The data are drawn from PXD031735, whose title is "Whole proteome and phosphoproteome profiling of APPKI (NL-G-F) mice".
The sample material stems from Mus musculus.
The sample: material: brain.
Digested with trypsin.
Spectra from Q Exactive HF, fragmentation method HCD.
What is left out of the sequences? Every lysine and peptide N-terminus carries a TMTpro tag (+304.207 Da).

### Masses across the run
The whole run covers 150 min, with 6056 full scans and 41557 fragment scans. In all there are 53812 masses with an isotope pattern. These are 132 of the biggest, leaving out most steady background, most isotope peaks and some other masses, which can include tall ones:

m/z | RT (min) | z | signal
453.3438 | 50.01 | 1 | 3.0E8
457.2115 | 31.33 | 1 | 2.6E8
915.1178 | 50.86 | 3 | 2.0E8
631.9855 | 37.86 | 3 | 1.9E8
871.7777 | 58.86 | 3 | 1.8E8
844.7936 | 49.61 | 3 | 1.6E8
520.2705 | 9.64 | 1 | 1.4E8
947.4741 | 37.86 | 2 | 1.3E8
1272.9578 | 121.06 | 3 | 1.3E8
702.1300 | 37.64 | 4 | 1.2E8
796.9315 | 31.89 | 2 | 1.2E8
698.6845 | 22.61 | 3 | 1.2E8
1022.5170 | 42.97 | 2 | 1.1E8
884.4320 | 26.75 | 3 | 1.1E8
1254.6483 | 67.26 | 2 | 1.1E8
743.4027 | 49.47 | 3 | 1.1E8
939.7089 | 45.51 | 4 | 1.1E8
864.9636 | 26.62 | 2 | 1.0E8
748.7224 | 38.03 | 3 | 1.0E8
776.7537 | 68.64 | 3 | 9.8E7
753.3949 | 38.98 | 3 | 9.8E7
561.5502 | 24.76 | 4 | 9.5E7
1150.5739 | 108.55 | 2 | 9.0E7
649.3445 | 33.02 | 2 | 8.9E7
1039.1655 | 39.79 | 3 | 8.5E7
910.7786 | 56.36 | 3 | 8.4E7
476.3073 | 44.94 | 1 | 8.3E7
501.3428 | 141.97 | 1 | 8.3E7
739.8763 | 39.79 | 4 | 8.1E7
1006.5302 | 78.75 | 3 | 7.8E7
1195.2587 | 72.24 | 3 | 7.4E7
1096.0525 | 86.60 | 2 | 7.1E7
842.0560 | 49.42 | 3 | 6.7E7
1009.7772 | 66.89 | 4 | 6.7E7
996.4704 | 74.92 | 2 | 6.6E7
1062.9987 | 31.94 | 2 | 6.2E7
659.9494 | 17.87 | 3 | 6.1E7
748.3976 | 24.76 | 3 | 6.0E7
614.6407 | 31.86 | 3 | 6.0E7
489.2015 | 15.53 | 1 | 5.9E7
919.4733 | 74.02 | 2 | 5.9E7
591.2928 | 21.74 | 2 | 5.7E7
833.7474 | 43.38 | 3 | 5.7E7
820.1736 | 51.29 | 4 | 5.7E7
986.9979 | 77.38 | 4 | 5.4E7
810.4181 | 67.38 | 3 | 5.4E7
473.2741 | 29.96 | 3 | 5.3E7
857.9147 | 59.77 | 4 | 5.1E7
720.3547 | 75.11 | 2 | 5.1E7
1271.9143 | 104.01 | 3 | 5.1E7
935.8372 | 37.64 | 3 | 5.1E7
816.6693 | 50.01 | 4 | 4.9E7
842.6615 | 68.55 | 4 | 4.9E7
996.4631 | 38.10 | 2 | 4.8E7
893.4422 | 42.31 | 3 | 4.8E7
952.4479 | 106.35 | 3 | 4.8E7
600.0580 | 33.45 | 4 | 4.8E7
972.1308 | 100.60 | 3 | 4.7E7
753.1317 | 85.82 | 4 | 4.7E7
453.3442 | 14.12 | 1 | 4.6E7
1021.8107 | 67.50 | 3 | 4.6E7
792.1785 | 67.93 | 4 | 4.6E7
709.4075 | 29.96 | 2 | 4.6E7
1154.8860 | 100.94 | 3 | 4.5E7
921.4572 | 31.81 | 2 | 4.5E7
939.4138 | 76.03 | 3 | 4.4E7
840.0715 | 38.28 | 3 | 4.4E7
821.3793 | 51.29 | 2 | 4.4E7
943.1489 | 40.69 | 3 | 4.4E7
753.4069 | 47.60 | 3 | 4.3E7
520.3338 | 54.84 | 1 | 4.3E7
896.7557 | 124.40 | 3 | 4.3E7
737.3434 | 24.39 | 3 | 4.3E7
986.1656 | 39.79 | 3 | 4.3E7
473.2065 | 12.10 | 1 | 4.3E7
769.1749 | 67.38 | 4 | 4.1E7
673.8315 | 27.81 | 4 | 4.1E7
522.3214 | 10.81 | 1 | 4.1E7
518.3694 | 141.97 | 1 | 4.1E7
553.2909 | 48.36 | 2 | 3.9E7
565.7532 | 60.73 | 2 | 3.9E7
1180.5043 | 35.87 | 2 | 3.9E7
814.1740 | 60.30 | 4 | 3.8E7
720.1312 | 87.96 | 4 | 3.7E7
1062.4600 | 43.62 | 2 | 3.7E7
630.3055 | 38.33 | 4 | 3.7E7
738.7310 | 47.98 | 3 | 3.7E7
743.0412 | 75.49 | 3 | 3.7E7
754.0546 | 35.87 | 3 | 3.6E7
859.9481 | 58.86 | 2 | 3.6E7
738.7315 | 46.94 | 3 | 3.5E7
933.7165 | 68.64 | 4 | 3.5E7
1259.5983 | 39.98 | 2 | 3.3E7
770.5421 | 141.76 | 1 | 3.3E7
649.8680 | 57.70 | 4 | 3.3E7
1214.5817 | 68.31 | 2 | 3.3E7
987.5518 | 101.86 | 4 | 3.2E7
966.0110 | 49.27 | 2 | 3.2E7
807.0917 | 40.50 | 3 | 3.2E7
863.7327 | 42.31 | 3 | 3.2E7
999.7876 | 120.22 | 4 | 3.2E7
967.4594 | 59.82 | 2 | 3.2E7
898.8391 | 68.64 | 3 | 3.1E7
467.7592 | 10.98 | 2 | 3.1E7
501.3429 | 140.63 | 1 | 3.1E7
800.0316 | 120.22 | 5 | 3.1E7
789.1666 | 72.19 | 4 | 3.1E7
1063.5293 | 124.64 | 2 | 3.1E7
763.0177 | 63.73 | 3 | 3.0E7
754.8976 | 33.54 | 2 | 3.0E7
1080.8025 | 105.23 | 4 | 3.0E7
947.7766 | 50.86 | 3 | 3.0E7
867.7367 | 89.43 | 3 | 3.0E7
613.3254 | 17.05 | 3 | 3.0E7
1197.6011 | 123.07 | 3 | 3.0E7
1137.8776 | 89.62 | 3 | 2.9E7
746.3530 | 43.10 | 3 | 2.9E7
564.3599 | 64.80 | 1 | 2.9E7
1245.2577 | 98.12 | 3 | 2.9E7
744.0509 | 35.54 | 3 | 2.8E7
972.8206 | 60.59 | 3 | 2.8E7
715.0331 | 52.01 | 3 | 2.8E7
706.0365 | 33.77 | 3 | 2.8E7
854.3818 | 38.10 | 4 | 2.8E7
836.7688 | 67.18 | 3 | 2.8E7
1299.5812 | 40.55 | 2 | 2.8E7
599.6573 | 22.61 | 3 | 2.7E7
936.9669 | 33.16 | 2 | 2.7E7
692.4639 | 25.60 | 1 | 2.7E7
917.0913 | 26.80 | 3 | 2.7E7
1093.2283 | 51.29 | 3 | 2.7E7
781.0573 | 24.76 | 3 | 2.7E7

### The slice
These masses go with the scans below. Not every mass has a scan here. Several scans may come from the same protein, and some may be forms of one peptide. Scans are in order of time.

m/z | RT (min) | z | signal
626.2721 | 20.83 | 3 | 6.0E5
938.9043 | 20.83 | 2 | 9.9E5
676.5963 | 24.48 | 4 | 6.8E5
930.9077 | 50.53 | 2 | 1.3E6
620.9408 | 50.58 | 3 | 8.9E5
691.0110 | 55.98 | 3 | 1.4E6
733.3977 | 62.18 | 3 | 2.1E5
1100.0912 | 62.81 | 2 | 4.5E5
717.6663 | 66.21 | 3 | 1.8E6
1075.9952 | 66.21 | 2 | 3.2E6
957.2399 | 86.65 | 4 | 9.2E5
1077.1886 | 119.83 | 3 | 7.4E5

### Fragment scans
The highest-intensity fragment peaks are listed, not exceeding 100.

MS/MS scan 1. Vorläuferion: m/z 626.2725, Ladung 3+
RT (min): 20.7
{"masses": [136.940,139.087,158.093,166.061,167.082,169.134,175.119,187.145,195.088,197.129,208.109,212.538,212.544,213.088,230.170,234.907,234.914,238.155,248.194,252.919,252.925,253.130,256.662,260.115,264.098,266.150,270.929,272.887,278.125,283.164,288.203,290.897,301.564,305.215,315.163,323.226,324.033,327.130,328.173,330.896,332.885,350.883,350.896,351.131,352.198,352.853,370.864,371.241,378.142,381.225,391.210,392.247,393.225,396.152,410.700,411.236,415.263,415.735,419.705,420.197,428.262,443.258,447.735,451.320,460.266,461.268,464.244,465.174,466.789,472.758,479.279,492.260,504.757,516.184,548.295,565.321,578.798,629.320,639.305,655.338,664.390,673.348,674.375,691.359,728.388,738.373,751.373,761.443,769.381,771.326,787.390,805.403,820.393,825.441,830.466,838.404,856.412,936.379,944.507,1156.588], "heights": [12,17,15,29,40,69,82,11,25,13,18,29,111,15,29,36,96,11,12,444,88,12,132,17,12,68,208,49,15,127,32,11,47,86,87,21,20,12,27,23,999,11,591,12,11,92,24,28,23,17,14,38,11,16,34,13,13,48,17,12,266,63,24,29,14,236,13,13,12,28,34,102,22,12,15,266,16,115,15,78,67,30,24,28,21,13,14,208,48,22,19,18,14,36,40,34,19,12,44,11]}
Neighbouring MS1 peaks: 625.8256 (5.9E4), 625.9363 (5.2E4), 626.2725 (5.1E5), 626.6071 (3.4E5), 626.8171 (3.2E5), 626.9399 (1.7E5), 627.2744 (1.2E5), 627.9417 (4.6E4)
Suggested sequence: SS(+79.97)PDNS(+79.97)PVHGM(+15.99)LR
Confidence: very likely
Peak labels:
- 158.093: y1-17
- 175.119: y1
- 283.164: y5-64^2
- 288.203: y2
- 305.215: whole tag
- 315.163: y5^2
- 371.241: y3-64
- 392.247: b1
- 428.262: y4-64
- 447.735: y8-98^2
- 461.268: b2-98
- 492.260: y4
- 504.757: y9-98^2
- 565.321: y5-64
- 629.320: y5
- 664.390: y6-64
- 673.348: b4-98
- 728.388: y6
- 761.443: y7-64
- 771.326: b4
- 787.390: b5-98
- 825.441: y7

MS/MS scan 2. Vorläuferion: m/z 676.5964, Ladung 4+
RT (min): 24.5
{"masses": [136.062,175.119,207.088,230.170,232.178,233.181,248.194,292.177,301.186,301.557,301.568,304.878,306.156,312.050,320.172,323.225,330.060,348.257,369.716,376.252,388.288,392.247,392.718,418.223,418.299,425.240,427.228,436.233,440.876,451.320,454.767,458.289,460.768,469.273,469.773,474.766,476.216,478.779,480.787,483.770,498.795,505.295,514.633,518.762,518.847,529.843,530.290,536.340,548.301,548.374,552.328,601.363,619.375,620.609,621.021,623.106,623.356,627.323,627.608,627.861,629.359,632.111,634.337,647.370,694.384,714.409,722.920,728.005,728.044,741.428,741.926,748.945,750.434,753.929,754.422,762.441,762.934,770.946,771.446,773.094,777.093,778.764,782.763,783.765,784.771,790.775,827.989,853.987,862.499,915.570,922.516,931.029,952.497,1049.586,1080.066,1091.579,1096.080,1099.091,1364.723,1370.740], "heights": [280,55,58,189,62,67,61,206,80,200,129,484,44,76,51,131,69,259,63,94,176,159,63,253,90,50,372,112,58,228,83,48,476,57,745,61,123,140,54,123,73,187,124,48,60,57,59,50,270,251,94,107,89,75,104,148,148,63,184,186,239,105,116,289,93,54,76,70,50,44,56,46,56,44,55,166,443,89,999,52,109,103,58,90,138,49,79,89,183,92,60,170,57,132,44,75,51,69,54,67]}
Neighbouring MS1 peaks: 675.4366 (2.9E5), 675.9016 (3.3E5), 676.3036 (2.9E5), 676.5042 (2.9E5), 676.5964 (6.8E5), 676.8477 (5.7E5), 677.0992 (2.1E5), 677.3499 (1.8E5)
Suggested sequence: SSS(+79.97)VHS(+79.97)IPSTANRPNRPK
Confidence: toss-up
Not ruled out: SS(+79.97)SVHS(+79.97)IPSTANRPNRPK (toss-up)
Too few site-determining ions to place the modification firmly.
Peak labels, taking the likeliest candidate:
- 392.247: b1
- 392.718: b5-98^2
- 451.320: y1
- 458.289: y5^2
- 476.216: b6-98^2
- 514.633: y11^3
- 536.340: y6^2
- 548.301: b3-98
- 548.374: y2
- 552.328: y12^3
- 627.323: PSTANR internal
- 647.370: b4-98
- 714.409: y10-17^2
- 722.920: y10^2
- 762.441: y11-18^2
- 762.934: y11-17^2
- 771.446: y11^2
- 827.989: y12^2
- 862.499: y13-98^2
- 915.570: y5
- 931.029: y14-98^2

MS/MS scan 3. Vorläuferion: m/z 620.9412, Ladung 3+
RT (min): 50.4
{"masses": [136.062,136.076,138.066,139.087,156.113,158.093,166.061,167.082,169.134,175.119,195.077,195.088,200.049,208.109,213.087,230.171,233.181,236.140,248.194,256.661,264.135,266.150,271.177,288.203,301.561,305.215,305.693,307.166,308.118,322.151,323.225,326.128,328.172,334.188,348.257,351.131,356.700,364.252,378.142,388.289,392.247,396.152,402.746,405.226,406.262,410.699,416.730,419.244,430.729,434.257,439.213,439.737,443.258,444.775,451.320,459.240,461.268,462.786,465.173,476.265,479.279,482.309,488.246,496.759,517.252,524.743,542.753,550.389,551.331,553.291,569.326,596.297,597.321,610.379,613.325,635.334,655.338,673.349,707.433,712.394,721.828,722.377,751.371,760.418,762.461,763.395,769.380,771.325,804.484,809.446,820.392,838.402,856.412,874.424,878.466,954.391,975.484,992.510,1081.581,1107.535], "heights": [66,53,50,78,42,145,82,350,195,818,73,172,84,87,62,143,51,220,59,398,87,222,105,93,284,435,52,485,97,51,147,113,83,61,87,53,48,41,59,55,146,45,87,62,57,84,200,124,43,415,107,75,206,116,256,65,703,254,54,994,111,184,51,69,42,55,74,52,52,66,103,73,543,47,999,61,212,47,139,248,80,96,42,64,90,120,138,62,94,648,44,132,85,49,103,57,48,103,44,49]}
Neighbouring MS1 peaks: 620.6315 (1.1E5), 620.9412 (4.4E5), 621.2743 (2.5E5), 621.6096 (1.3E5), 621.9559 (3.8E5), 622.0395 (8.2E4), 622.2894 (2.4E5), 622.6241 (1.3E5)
Compared with scan 1, this peptide measures about 15.99 Da lighter. Recurring here: that scan's b1, b4, y1 and y2. Moved by the same mass, divided by the ion's charge: scan 1's y4 to 476.265, y5 to 613.325, y5^2 to 307.166, y6 to 712.394, y7 to 809.446.
Suggested sequence: SS(+79.97)PDNS(+79.97)PVHGMLR
Confidence: near certain
Peak labels:
- 158.093: y1-17
- 175.119: y1
- 195.088: HG internal
- 213.087: PD internal
- 271.177: y2-17
- 288.203: y2
- 305.215: whole tag
- 307.166: y5^2
- 326.128: HGM internal
- 334.188: PVH internal
- 356.700: y6^2
- 364.252: a1
- 392.247: b1
- 405.226: y7^2
- 419.244: y3
- 439.213: HGML internal
- 439.737: y8-98^2
- 459.240: y4-17
- 461.268: b2-98
- 476.265: y4
- 496.759: y9-98^2
- 596.297: y5-17
- 613.325: y5
- 635.334: PVHGML internal
- 673.349: b4-98
- 712.394: y6
- 771.325: b4
- 809.446: y7
- 878.466: y8-98
- 954.391: b6-98
- 992.510: y9-98
- 1107.535: y10-98

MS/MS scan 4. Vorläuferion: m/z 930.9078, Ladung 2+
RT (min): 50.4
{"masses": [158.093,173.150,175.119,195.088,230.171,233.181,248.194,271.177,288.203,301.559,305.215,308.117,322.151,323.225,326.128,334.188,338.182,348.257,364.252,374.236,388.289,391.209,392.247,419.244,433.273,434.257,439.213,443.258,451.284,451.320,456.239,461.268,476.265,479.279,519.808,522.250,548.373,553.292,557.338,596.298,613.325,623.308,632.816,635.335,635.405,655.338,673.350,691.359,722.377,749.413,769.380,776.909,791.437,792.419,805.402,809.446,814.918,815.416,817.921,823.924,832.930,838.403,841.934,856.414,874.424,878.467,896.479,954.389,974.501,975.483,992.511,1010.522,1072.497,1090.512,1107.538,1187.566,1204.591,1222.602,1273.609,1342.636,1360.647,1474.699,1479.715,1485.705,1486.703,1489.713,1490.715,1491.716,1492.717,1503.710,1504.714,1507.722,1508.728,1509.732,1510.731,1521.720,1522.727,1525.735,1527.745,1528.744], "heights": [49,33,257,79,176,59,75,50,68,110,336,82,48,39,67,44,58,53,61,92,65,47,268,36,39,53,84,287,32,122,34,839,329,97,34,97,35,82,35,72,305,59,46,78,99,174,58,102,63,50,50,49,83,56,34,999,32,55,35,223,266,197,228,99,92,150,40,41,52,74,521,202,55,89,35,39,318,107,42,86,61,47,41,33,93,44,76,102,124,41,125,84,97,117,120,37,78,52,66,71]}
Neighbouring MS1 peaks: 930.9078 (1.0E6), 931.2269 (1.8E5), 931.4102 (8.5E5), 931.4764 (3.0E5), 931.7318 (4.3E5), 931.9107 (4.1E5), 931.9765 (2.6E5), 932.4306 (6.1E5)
The same neutral mass as scan 3, in a different charge state and at about the same time. Recurring here: that scan's b1, y1, y2, y3, y4, y5 and y7.
Suggested sequence: SS(+79.97)PDNS(+79.97)PVHGMLR
Confidence: near certain
Peak labels:
- 158.093: y1-17
- 175.119: y1
- 195.088: HG internal
- 271.177: y2-17
- 288.203: y2
- 305.215: whole tag
- 326.128: HGM internal
- 334.188: PVH internal
- 364.252: a1
- 391.209: PVHG internal
- 392.247: b1
- 419.244: y3
- 439.213: HGML internal
- 461.268: b2-98
- 476.265: y4
- 522.250: PVHGM internal
- 596.298: y5-17
- 613.325: y5
- 635.335: PVHGML internal
- 673.350: b4-98
- 792.419: y7-17
- 809.446: y7
- 878.467: y8-98
- 954.389: b6-98
- 992.511: y9-98
- 1107.538: y10-98
- 1204.591: y11-98

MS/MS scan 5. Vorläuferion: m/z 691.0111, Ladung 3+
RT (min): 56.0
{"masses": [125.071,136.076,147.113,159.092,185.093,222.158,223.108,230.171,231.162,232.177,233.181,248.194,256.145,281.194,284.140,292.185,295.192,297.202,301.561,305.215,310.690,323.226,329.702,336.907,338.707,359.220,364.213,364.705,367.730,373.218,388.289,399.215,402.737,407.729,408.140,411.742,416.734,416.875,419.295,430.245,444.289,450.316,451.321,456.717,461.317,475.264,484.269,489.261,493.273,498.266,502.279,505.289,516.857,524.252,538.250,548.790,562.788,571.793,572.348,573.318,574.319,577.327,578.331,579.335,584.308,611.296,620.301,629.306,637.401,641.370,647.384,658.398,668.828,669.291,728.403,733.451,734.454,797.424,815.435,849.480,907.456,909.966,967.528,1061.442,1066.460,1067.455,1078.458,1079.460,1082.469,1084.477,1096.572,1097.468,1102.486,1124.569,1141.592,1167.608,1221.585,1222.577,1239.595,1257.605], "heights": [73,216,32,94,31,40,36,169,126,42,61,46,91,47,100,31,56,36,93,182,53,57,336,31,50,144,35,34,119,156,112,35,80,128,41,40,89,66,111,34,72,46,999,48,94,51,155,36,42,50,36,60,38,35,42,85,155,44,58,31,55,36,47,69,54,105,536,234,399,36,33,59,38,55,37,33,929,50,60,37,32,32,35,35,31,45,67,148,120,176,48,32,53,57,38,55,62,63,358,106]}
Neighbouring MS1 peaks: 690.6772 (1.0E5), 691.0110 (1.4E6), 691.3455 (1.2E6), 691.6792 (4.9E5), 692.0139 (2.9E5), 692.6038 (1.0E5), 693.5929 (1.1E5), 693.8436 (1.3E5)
Suggested sequence: RQS(+79.97)SSYEDPWK
Confidence: likely
Not ruled out: RQSS(+79.97)SYEDPWK (long shot)
Too few site-determining ions to place the modification firmly.
Peak labels, taking the likeliest candidate:
- 136.076: immonium Y
- 159.092: immonium W
- 231.162: b1^2
- 256.145: PW-28 internal
- 284.140: PW internal
- 295.192: b2^2
- 305.215: whole tag
- 310.690: y2-17^2
- 329.702: b3-98^2
- 359.220: y3-17^2
- 367.730: y3^2
- 373.218: b4-98^2
- 408.140: YED internal
- 416.734: b5-98^2
- 451.321: y1
- 456.717: b5-18^2
- 461.317: b1
- 498.266: b6-98^2
- 538.250: b6-18^2
- 562.788: b7-98^2
- 572.348: b2-17
- 620.301: b8-98^2
- 637.401: y2
- 658.398: b3-98
- 668.828: b9-98^2
- 669.291: b8^2
- 734.454: y3
- 849.480: y4
- 1124.569: b7-98
- 1141.592: y6
- 1239.595: b8-98

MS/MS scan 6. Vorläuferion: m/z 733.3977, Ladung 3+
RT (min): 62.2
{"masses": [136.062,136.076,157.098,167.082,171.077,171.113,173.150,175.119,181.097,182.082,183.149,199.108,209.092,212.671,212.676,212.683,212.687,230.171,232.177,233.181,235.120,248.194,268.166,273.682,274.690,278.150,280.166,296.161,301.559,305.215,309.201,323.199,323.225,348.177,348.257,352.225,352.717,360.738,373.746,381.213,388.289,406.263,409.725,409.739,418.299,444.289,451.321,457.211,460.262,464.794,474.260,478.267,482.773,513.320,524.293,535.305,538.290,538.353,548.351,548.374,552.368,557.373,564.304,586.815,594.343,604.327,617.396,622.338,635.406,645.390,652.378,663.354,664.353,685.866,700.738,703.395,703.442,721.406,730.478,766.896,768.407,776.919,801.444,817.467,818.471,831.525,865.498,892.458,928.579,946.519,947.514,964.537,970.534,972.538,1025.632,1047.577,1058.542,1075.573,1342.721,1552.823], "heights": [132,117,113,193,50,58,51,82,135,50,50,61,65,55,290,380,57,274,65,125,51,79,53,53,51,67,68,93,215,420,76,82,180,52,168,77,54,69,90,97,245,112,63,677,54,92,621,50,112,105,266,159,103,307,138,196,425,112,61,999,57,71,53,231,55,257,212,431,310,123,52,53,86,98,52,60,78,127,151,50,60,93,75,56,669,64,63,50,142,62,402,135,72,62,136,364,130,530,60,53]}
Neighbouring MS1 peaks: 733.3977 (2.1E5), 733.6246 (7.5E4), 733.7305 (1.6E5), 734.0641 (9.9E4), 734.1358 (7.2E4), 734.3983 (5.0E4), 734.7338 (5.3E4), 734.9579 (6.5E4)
Suggested sequence: RLEDEQPPTLS(+79.97)PK
Confidence: near certain
Peak labels:
- 171.113: PT-28 internal
- 181.097: PT-18 internal
- 199.108: PT internal
- 274.690: y2^2
- 278.150: PPT-18 internal
- 296.161: PPT internal
- 305.215: whole tag
- 309.201: y3-98^2
- 352.225: b3^2
- 409.739: b4^2
- 451.321: y1
- 464.794: y6-98^2
- 474.260: b5^2
- 513.320: y7-98^2
- 538.290: b6^2
- 548.374: y2
- 557.373: b2-17
- 586.815: b7^2
- 617.396: y3-98
- 685.866: b9^2
- 700.738: parent-98^3
- 703.442: b3
- 730.478: y4-98
- 776.919: b11-98^2
- 801.444: b4-17
- 818.471: b4
- 831.525: y5-98
- 928.579: y6-98
- 947.514: b5
- 1025.632: y7-98
- 1047.577: a6
- 1058.542: b6-17
- 1075.573: b6
- 1552.823: b11-98

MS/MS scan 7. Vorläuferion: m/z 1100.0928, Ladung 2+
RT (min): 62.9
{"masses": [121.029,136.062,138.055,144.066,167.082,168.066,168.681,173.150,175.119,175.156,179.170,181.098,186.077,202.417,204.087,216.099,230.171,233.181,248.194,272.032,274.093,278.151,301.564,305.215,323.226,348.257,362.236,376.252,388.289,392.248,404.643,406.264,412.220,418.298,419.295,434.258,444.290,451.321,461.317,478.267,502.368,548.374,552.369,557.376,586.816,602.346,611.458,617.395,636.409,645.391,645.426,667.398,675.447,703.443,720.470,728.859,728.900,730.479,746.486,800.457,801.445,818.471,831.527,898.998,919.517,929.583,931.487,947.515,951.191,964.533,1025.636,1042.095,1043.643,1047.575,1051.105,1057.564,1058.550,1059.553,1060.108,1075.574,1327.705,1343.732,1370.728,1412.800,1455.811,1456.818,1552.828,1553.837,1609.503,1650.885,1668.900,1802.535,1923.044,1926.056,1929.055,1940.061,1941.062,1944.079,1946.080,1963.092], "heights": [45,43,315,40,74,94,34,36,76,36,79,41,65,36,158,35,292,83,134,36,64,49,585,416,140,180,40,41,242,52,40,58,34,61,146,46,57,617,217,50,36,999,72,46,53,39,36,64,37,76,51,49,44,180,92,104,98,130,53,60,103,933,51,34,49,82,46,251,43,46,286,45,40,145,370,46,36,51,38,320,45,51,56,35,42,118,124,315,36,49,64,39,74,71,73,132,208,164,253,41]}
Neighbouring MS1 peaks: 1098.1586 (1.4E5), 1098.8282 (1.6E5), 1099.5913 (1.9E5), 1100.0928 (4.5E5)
Suggested sequence: RLEDEQPPTLS(+79.97)PK selected as M+1
Confidence: near certain
Peak labels:
- 305.215: whole tag
- 451.321: y1
- 461.317: b1
- 548.374: y2
- 557.376: b2-17
- 586.816: b7^2
- 617.395: y3-98
- 675.447: a3
- 703.443: b3
- 730.479: y4-98
- 800.457: b4-18
- 801.445: b4-17
- 818.471: b4
- 831.527: y5-98
- 919.517: a5
- 947.515: b5
- 1025.636: y7-98
- 1047.575: a6
- 1057.564: b6-18
- 1058.550: b6-17
- 1059.553: b6-17+i
- 1075.574: b6
- 1370.728: b9
- 1552.828: b11-98
- 1553.837: b11-98+i

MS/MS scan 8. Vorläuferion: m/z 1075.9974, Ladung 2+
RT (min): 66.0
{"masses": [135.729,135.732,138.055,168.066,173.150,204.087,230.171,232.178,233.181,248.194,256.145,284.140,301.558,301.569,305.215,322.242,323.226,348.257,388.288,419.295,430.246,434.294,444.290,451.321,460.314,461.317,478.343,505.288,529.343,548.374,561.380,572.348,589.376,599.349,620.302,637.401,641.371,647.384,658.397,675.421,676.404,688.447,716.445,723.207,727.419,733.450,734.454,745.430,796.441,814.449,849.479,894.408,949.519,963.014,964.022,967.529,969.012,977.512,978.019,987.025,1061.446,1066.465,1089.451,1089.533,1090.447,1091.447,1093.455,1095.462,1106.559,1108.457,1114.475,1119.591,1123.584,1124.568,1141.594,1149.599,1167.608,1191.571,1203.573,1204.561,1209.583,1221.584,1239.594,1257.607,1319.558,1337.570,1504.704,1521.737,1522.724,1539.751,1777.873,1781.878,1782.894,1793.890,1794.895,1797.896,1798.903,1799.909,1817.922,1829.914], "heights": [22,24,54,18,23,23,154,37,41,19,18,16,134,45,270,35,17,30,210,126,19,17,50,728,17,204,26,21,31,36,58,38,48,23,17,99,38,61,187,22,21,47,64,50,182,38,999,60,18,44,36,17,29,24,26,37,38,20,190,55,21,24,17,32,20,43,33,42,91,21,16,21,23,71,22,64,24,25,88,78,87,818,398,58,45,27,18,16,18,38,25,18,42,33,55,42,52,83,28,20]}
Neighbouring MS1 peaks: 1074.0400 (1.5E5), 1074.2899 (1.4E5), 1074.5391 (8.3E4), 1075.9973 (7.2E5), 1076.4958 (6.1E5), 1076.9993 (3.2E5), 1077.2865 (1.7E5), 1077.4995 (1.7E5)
Suggested sequence: RQSS(+79.97)S(+79.97)YEDPWK
Confidence: likely
Not ruled out: RQS(+79.97)SS(+79.97)YEDPWK (long shot)
Too few site-determining ions to place the modification firmly.
Peak labels, taking the likeliest candidate:
- 305.215: whole tag
- 434.294: y1-17
- 451.321: y1
- 461.317: b1
- 561.380: a2
- 572.348: b2-17
- 589.376: b2
- 637.401: y2
- 658.397: b3-18
- 676.404: b3
- 716.445: y3-18
- 734.454: y3
- 745.430: b4-98
- 849.479: y4
- 1123.584: y6-18
- 1124.568: y6-17
- 1141.594: y6
- 1319.558: b8-98

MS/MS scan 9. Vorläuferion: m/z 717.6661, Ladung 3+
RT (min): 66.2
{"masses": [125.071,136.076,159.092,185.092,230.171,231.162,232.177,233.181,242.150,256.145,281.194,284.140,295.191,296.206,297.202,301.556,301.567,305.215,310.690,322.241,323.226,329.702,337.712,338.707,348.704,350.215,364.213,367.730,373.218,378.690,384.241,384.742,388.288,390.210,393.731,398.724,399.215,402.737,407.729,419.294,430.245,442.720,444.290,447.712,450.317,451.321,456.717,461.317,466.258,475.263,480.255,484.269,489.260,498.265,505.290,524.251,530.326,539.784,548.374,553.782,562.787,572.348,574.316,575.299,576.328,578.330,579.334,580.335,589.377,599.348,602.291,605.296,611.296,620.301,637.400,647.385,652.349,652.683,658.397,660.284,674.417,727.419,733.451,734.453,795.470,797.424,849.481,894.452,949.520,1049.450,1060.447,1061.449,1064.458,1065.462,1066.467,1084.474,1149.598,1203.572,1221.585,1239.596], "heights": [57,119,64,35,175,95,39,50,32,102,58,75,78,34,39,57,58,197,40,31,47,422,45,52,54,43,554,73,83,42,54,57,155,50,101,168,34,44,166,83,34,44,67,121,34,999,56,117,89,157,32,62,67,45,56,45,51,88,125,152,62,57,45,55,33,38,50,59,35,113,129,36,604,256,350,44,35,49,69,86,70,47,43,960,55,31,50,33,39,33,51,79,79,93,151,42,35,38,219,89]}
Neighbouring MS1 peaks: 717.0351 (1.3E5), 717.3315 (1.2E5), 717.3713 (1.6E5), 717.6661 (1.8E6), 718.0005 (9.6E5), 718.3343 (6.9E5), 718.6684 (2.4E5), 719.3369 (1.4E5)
Suggested sequence: RQS(+79.97)SS(+79.97)YEDPWK
Confidence: likely
Not ruled out: RQS(+79.97)SSY(+79.97)EDPWK (long shot); RQS(+79.97)S(+79.97)SYEDPWK (long shot)
Too few site-determining ions to place the modification firmly.
Peak labels, taking the likeliest candidate:
- 136.076: immonium Y
- 159.092: immonium W
- 231.162: b1^2
- 295.191: b2^2
- 305.215: whole tag
- 310.690: y2-17^2
- 329.702: b3-98^2
- 367.730: y3^2
- 373.218: b4-98^2
- 378.690: b3^2
- 451.321: y1
- 456.717: b5-98^2
- 461.317: b1
- 562.787: y6-17^2
- 572.348: b2-17
- 589.377: b2
- 637.400: y2
- 658.397: b3-98
- 660.284: b8-98^2
- 734.453: y3
- 849.481: y4

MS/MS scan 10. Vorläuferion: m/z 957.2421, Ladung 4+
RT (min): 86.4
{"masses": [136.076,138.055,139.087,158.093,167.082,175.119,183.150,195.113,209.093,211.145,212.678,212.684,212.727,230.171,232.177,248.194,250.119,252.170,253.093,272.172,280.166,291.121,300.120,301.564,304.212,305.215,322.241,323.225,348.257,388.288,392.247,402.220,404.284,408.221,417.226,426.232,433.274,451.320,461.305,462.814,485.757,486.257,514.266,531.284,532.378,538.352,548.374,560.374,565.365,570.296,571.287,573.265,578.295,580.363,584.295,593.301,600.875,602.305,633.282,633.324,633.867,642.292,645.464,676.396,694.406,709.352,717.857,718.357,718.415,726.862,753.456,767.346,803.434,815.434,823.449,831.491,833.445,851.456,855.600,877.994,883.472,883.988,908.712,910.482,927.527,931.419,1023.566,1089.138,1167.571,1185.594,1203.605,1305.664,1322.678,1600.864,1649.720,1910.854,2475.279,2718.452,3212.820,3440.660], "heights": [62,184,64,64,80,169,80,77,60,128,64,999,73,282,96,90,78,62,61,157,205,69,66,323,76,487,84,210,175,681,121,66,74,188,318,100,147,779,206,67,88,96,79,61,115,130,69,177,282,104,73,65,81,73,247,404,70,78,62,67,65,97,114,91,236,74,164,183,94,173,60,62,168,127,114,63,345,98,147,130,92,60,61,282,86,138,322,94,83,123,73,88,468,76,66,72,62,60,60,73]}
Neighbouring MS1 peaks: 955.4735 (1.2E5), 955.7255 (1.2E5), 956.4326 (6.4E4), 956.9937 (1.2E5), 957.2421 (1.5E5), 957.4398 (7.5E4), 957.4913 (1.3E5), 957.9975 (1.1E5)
Suggested sequence: RTS(+79.97)SDHTNPTS(+79.97)PLLVKPSDLSEENK selected as M+1
Confidence: long shot
Not ruled out: RTSS(+79.97)DHTNPTS(+79.97)PLLVKPSDLSEENK selected as M+1 (long shot); RT(+79.97)SSDHTNPTS(+79.97)PLLVKPSDLSEENK selected as M+1 (long shot)
Too few site-determining ions to place the modification firmly.
Peak labels, taking the likeliest candidate:
- 300.120: PSD internal
- 305.215: whole tag
- 417.226: b5-98^2
- 451.320: y1
- 485.757: b6-98^2
- 486.257: b6-98^2+i
- 565.365: y2
- 593.301: b8-98^2
- 633.282: b8-18^2
- 642.292: b8^2
- 645.464: LVK internal
- 676.396: y3-18
- 694.406: y3
- 718.415: b4-98
- 823.449: y4
- 833.445: b5-98
- 855.600: PLLVK internal
- 877.994: y10^2
- 910.482: y5
- 927.527: y11^2
- 931.419: b5
- 1023.566: y6
- 1089.138: y14^2
- 1185.594: b8-98
- 1322.678: y9

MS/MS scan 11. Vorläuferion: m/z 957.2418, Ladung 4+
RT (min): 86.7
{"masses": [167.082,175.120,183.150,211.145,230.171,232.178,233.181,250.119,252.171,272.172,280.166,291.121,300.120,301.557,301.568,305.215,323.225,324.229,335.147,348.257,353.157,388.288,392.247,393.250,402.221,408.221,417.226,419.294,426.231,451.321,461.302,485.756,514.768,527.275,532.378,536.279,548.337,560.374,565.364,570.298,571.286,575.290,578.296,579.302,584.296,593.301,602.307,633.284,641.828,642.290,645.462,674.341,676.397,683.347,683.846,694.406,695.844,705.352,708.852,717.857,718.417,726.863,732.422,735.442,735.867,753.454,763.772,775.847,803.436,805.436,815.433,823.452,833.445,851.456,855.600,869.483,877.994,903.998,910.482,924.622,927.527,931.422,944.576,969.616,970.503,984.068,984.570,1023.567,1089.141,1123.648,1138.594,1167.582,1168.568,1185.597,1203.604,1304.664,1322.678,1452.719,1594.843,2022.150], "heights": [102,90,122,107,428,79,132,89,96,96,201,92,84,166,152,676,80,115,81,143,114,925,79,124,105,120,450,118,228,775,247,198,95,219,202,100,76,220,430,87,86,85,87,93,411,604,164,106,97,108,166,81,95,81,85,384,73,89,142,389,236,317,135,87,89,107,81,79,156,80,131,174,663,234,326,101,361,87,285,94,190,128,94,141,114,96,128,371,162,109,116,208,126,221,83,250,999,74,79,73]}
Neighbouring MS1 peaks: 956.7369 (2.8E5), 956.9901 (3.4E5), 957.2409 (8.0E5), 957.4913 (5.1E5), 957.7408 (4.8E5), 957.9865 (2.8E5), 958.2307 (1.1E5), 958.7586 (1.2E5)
Suggested sequence: RTS(+79.97)SDHTNPTS(+79.97)PLLVKPSDLSEENK selected as M+1
Confidence: toss-up
Not ruled out: RTSS(+79.97)DHTNPTS(+79.97)PLLVKPSDLSEENK selected as M+1 (long shot); RT(+79.97)SSDHTNPTS(+79.97)PLLVKPSDLSEENK selected as M+1 (long shot)
Too few site-determining ions to place the modification firmly.
Peak labels, taking the likeliest candidate:
- 183.150: PL-28 internal
- 211.145: PL internal
- 300.120: PSD internal
- 305.215: whole tag
- 324.229: PLL internal
- 335.147: HTN-18 internal
- 353.157: HTN internal
- 417.226: b5-98^2
- 451.321: y1
- 485.756: b6-98^2
- 532.378: VK internal
- 536.279: b7-98^2
- 548.337: y2-17
- 565.364: y2
- 593.301: b8-98^2
- 633.284: b8-18^2
- 641.828: b9-98^2
- 642.290: b8^2
- 645.462: LVK internal
- 676.397: y3-18
- 694.406: y3
- 718.417: b4-98
- 732.422: KPSD internal
- 775.847: b11-98^2
- 805.436: y4-18
- 823.452: y4
- 833.445: b5-98
- 855.600: PLLVK internal
- 869.483: y10-17^2
- 877.994: y10^2
- 910.482: y5
- 927.527: y11^2
- 931.422: b5
- 970.503: b6-98
- 984.068: y12^2
- 984.570: y12^2+i
- 1023.567: y6
- 1089.141: y14^2
- 1123.648: y15-98^2
- 1138.594: y7
- 1185.597: b8-98
- 1304.664: y9-18
- 1322.678: y9

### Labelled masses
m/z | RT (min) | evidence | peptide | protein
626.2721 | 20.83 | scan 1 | SS(+79.97)PDNS(+79.97)PVHGM(+15.99)LR | Kcnma1
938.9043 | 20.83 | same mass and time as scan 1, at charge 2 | SS(+79.97)PDNS(+79.97)PVHGM(+15.99)LR | Kcnma1
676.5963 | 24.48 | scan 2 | SSS(+79.97)VHS(+79.97)IPSTANRPNRPK (site uncertain) | Kcnma1
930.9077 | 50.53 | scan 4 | SS(+79.97)PDNS(+79.97)PVHGMLR | Kcnma1
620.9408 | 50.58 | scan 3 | SS(+79.97)PDNS(+79.97)PVHGMLR | Kcnma1
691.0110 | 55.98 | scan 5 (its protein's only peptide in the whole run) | RQS(+79.97)SSYEDPWK (site uncertain) | Reps1 (rests on one peptide)
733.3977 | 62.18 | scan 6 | RLEDEQPPTLS(+79.97)PK | Kcnma1
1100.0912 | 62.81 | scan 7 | RLEDEQPPTLS(+79.97)PK selected as M+1 | Kcnma1
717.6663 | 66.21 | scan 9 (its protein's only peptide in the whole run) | RQS(+79.97)SS(+79.97)YEDPWK (site uncertain) | Reps1 (rests on one peptide)
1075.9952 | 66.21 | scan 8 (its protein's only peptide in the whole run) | RQSS(+79.97)S(+79.97)YEDPWK (site uncertain) | Reps1 (rests on one peptide)
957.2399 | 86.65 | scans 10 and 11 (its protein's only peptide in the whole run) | RTS(+79.97)SDHTNPTS(+79.97)PLLVKPSDLSEENK selected as M+1 (site uncertain) | Reps1 (rests on one peptide)
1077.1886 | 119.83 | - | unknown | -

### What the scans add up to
- Scans 1, 2, 3, 4, 6 and 7: 3 peptides of Calcium-activated potassium channel subunit alpha-1 (Kcnma1, Q08460). These scans cover residues 701-713, 923-935 and 1176-1193 of its 1209 residues.
- Scans 5, 8, 9, 10 and 11: 2 peptides of RalBP1-associated Eps domain-containing protein 1 (Reps1, O54916). These scans cover residues 270-280 and 472-496 of its 795 residues.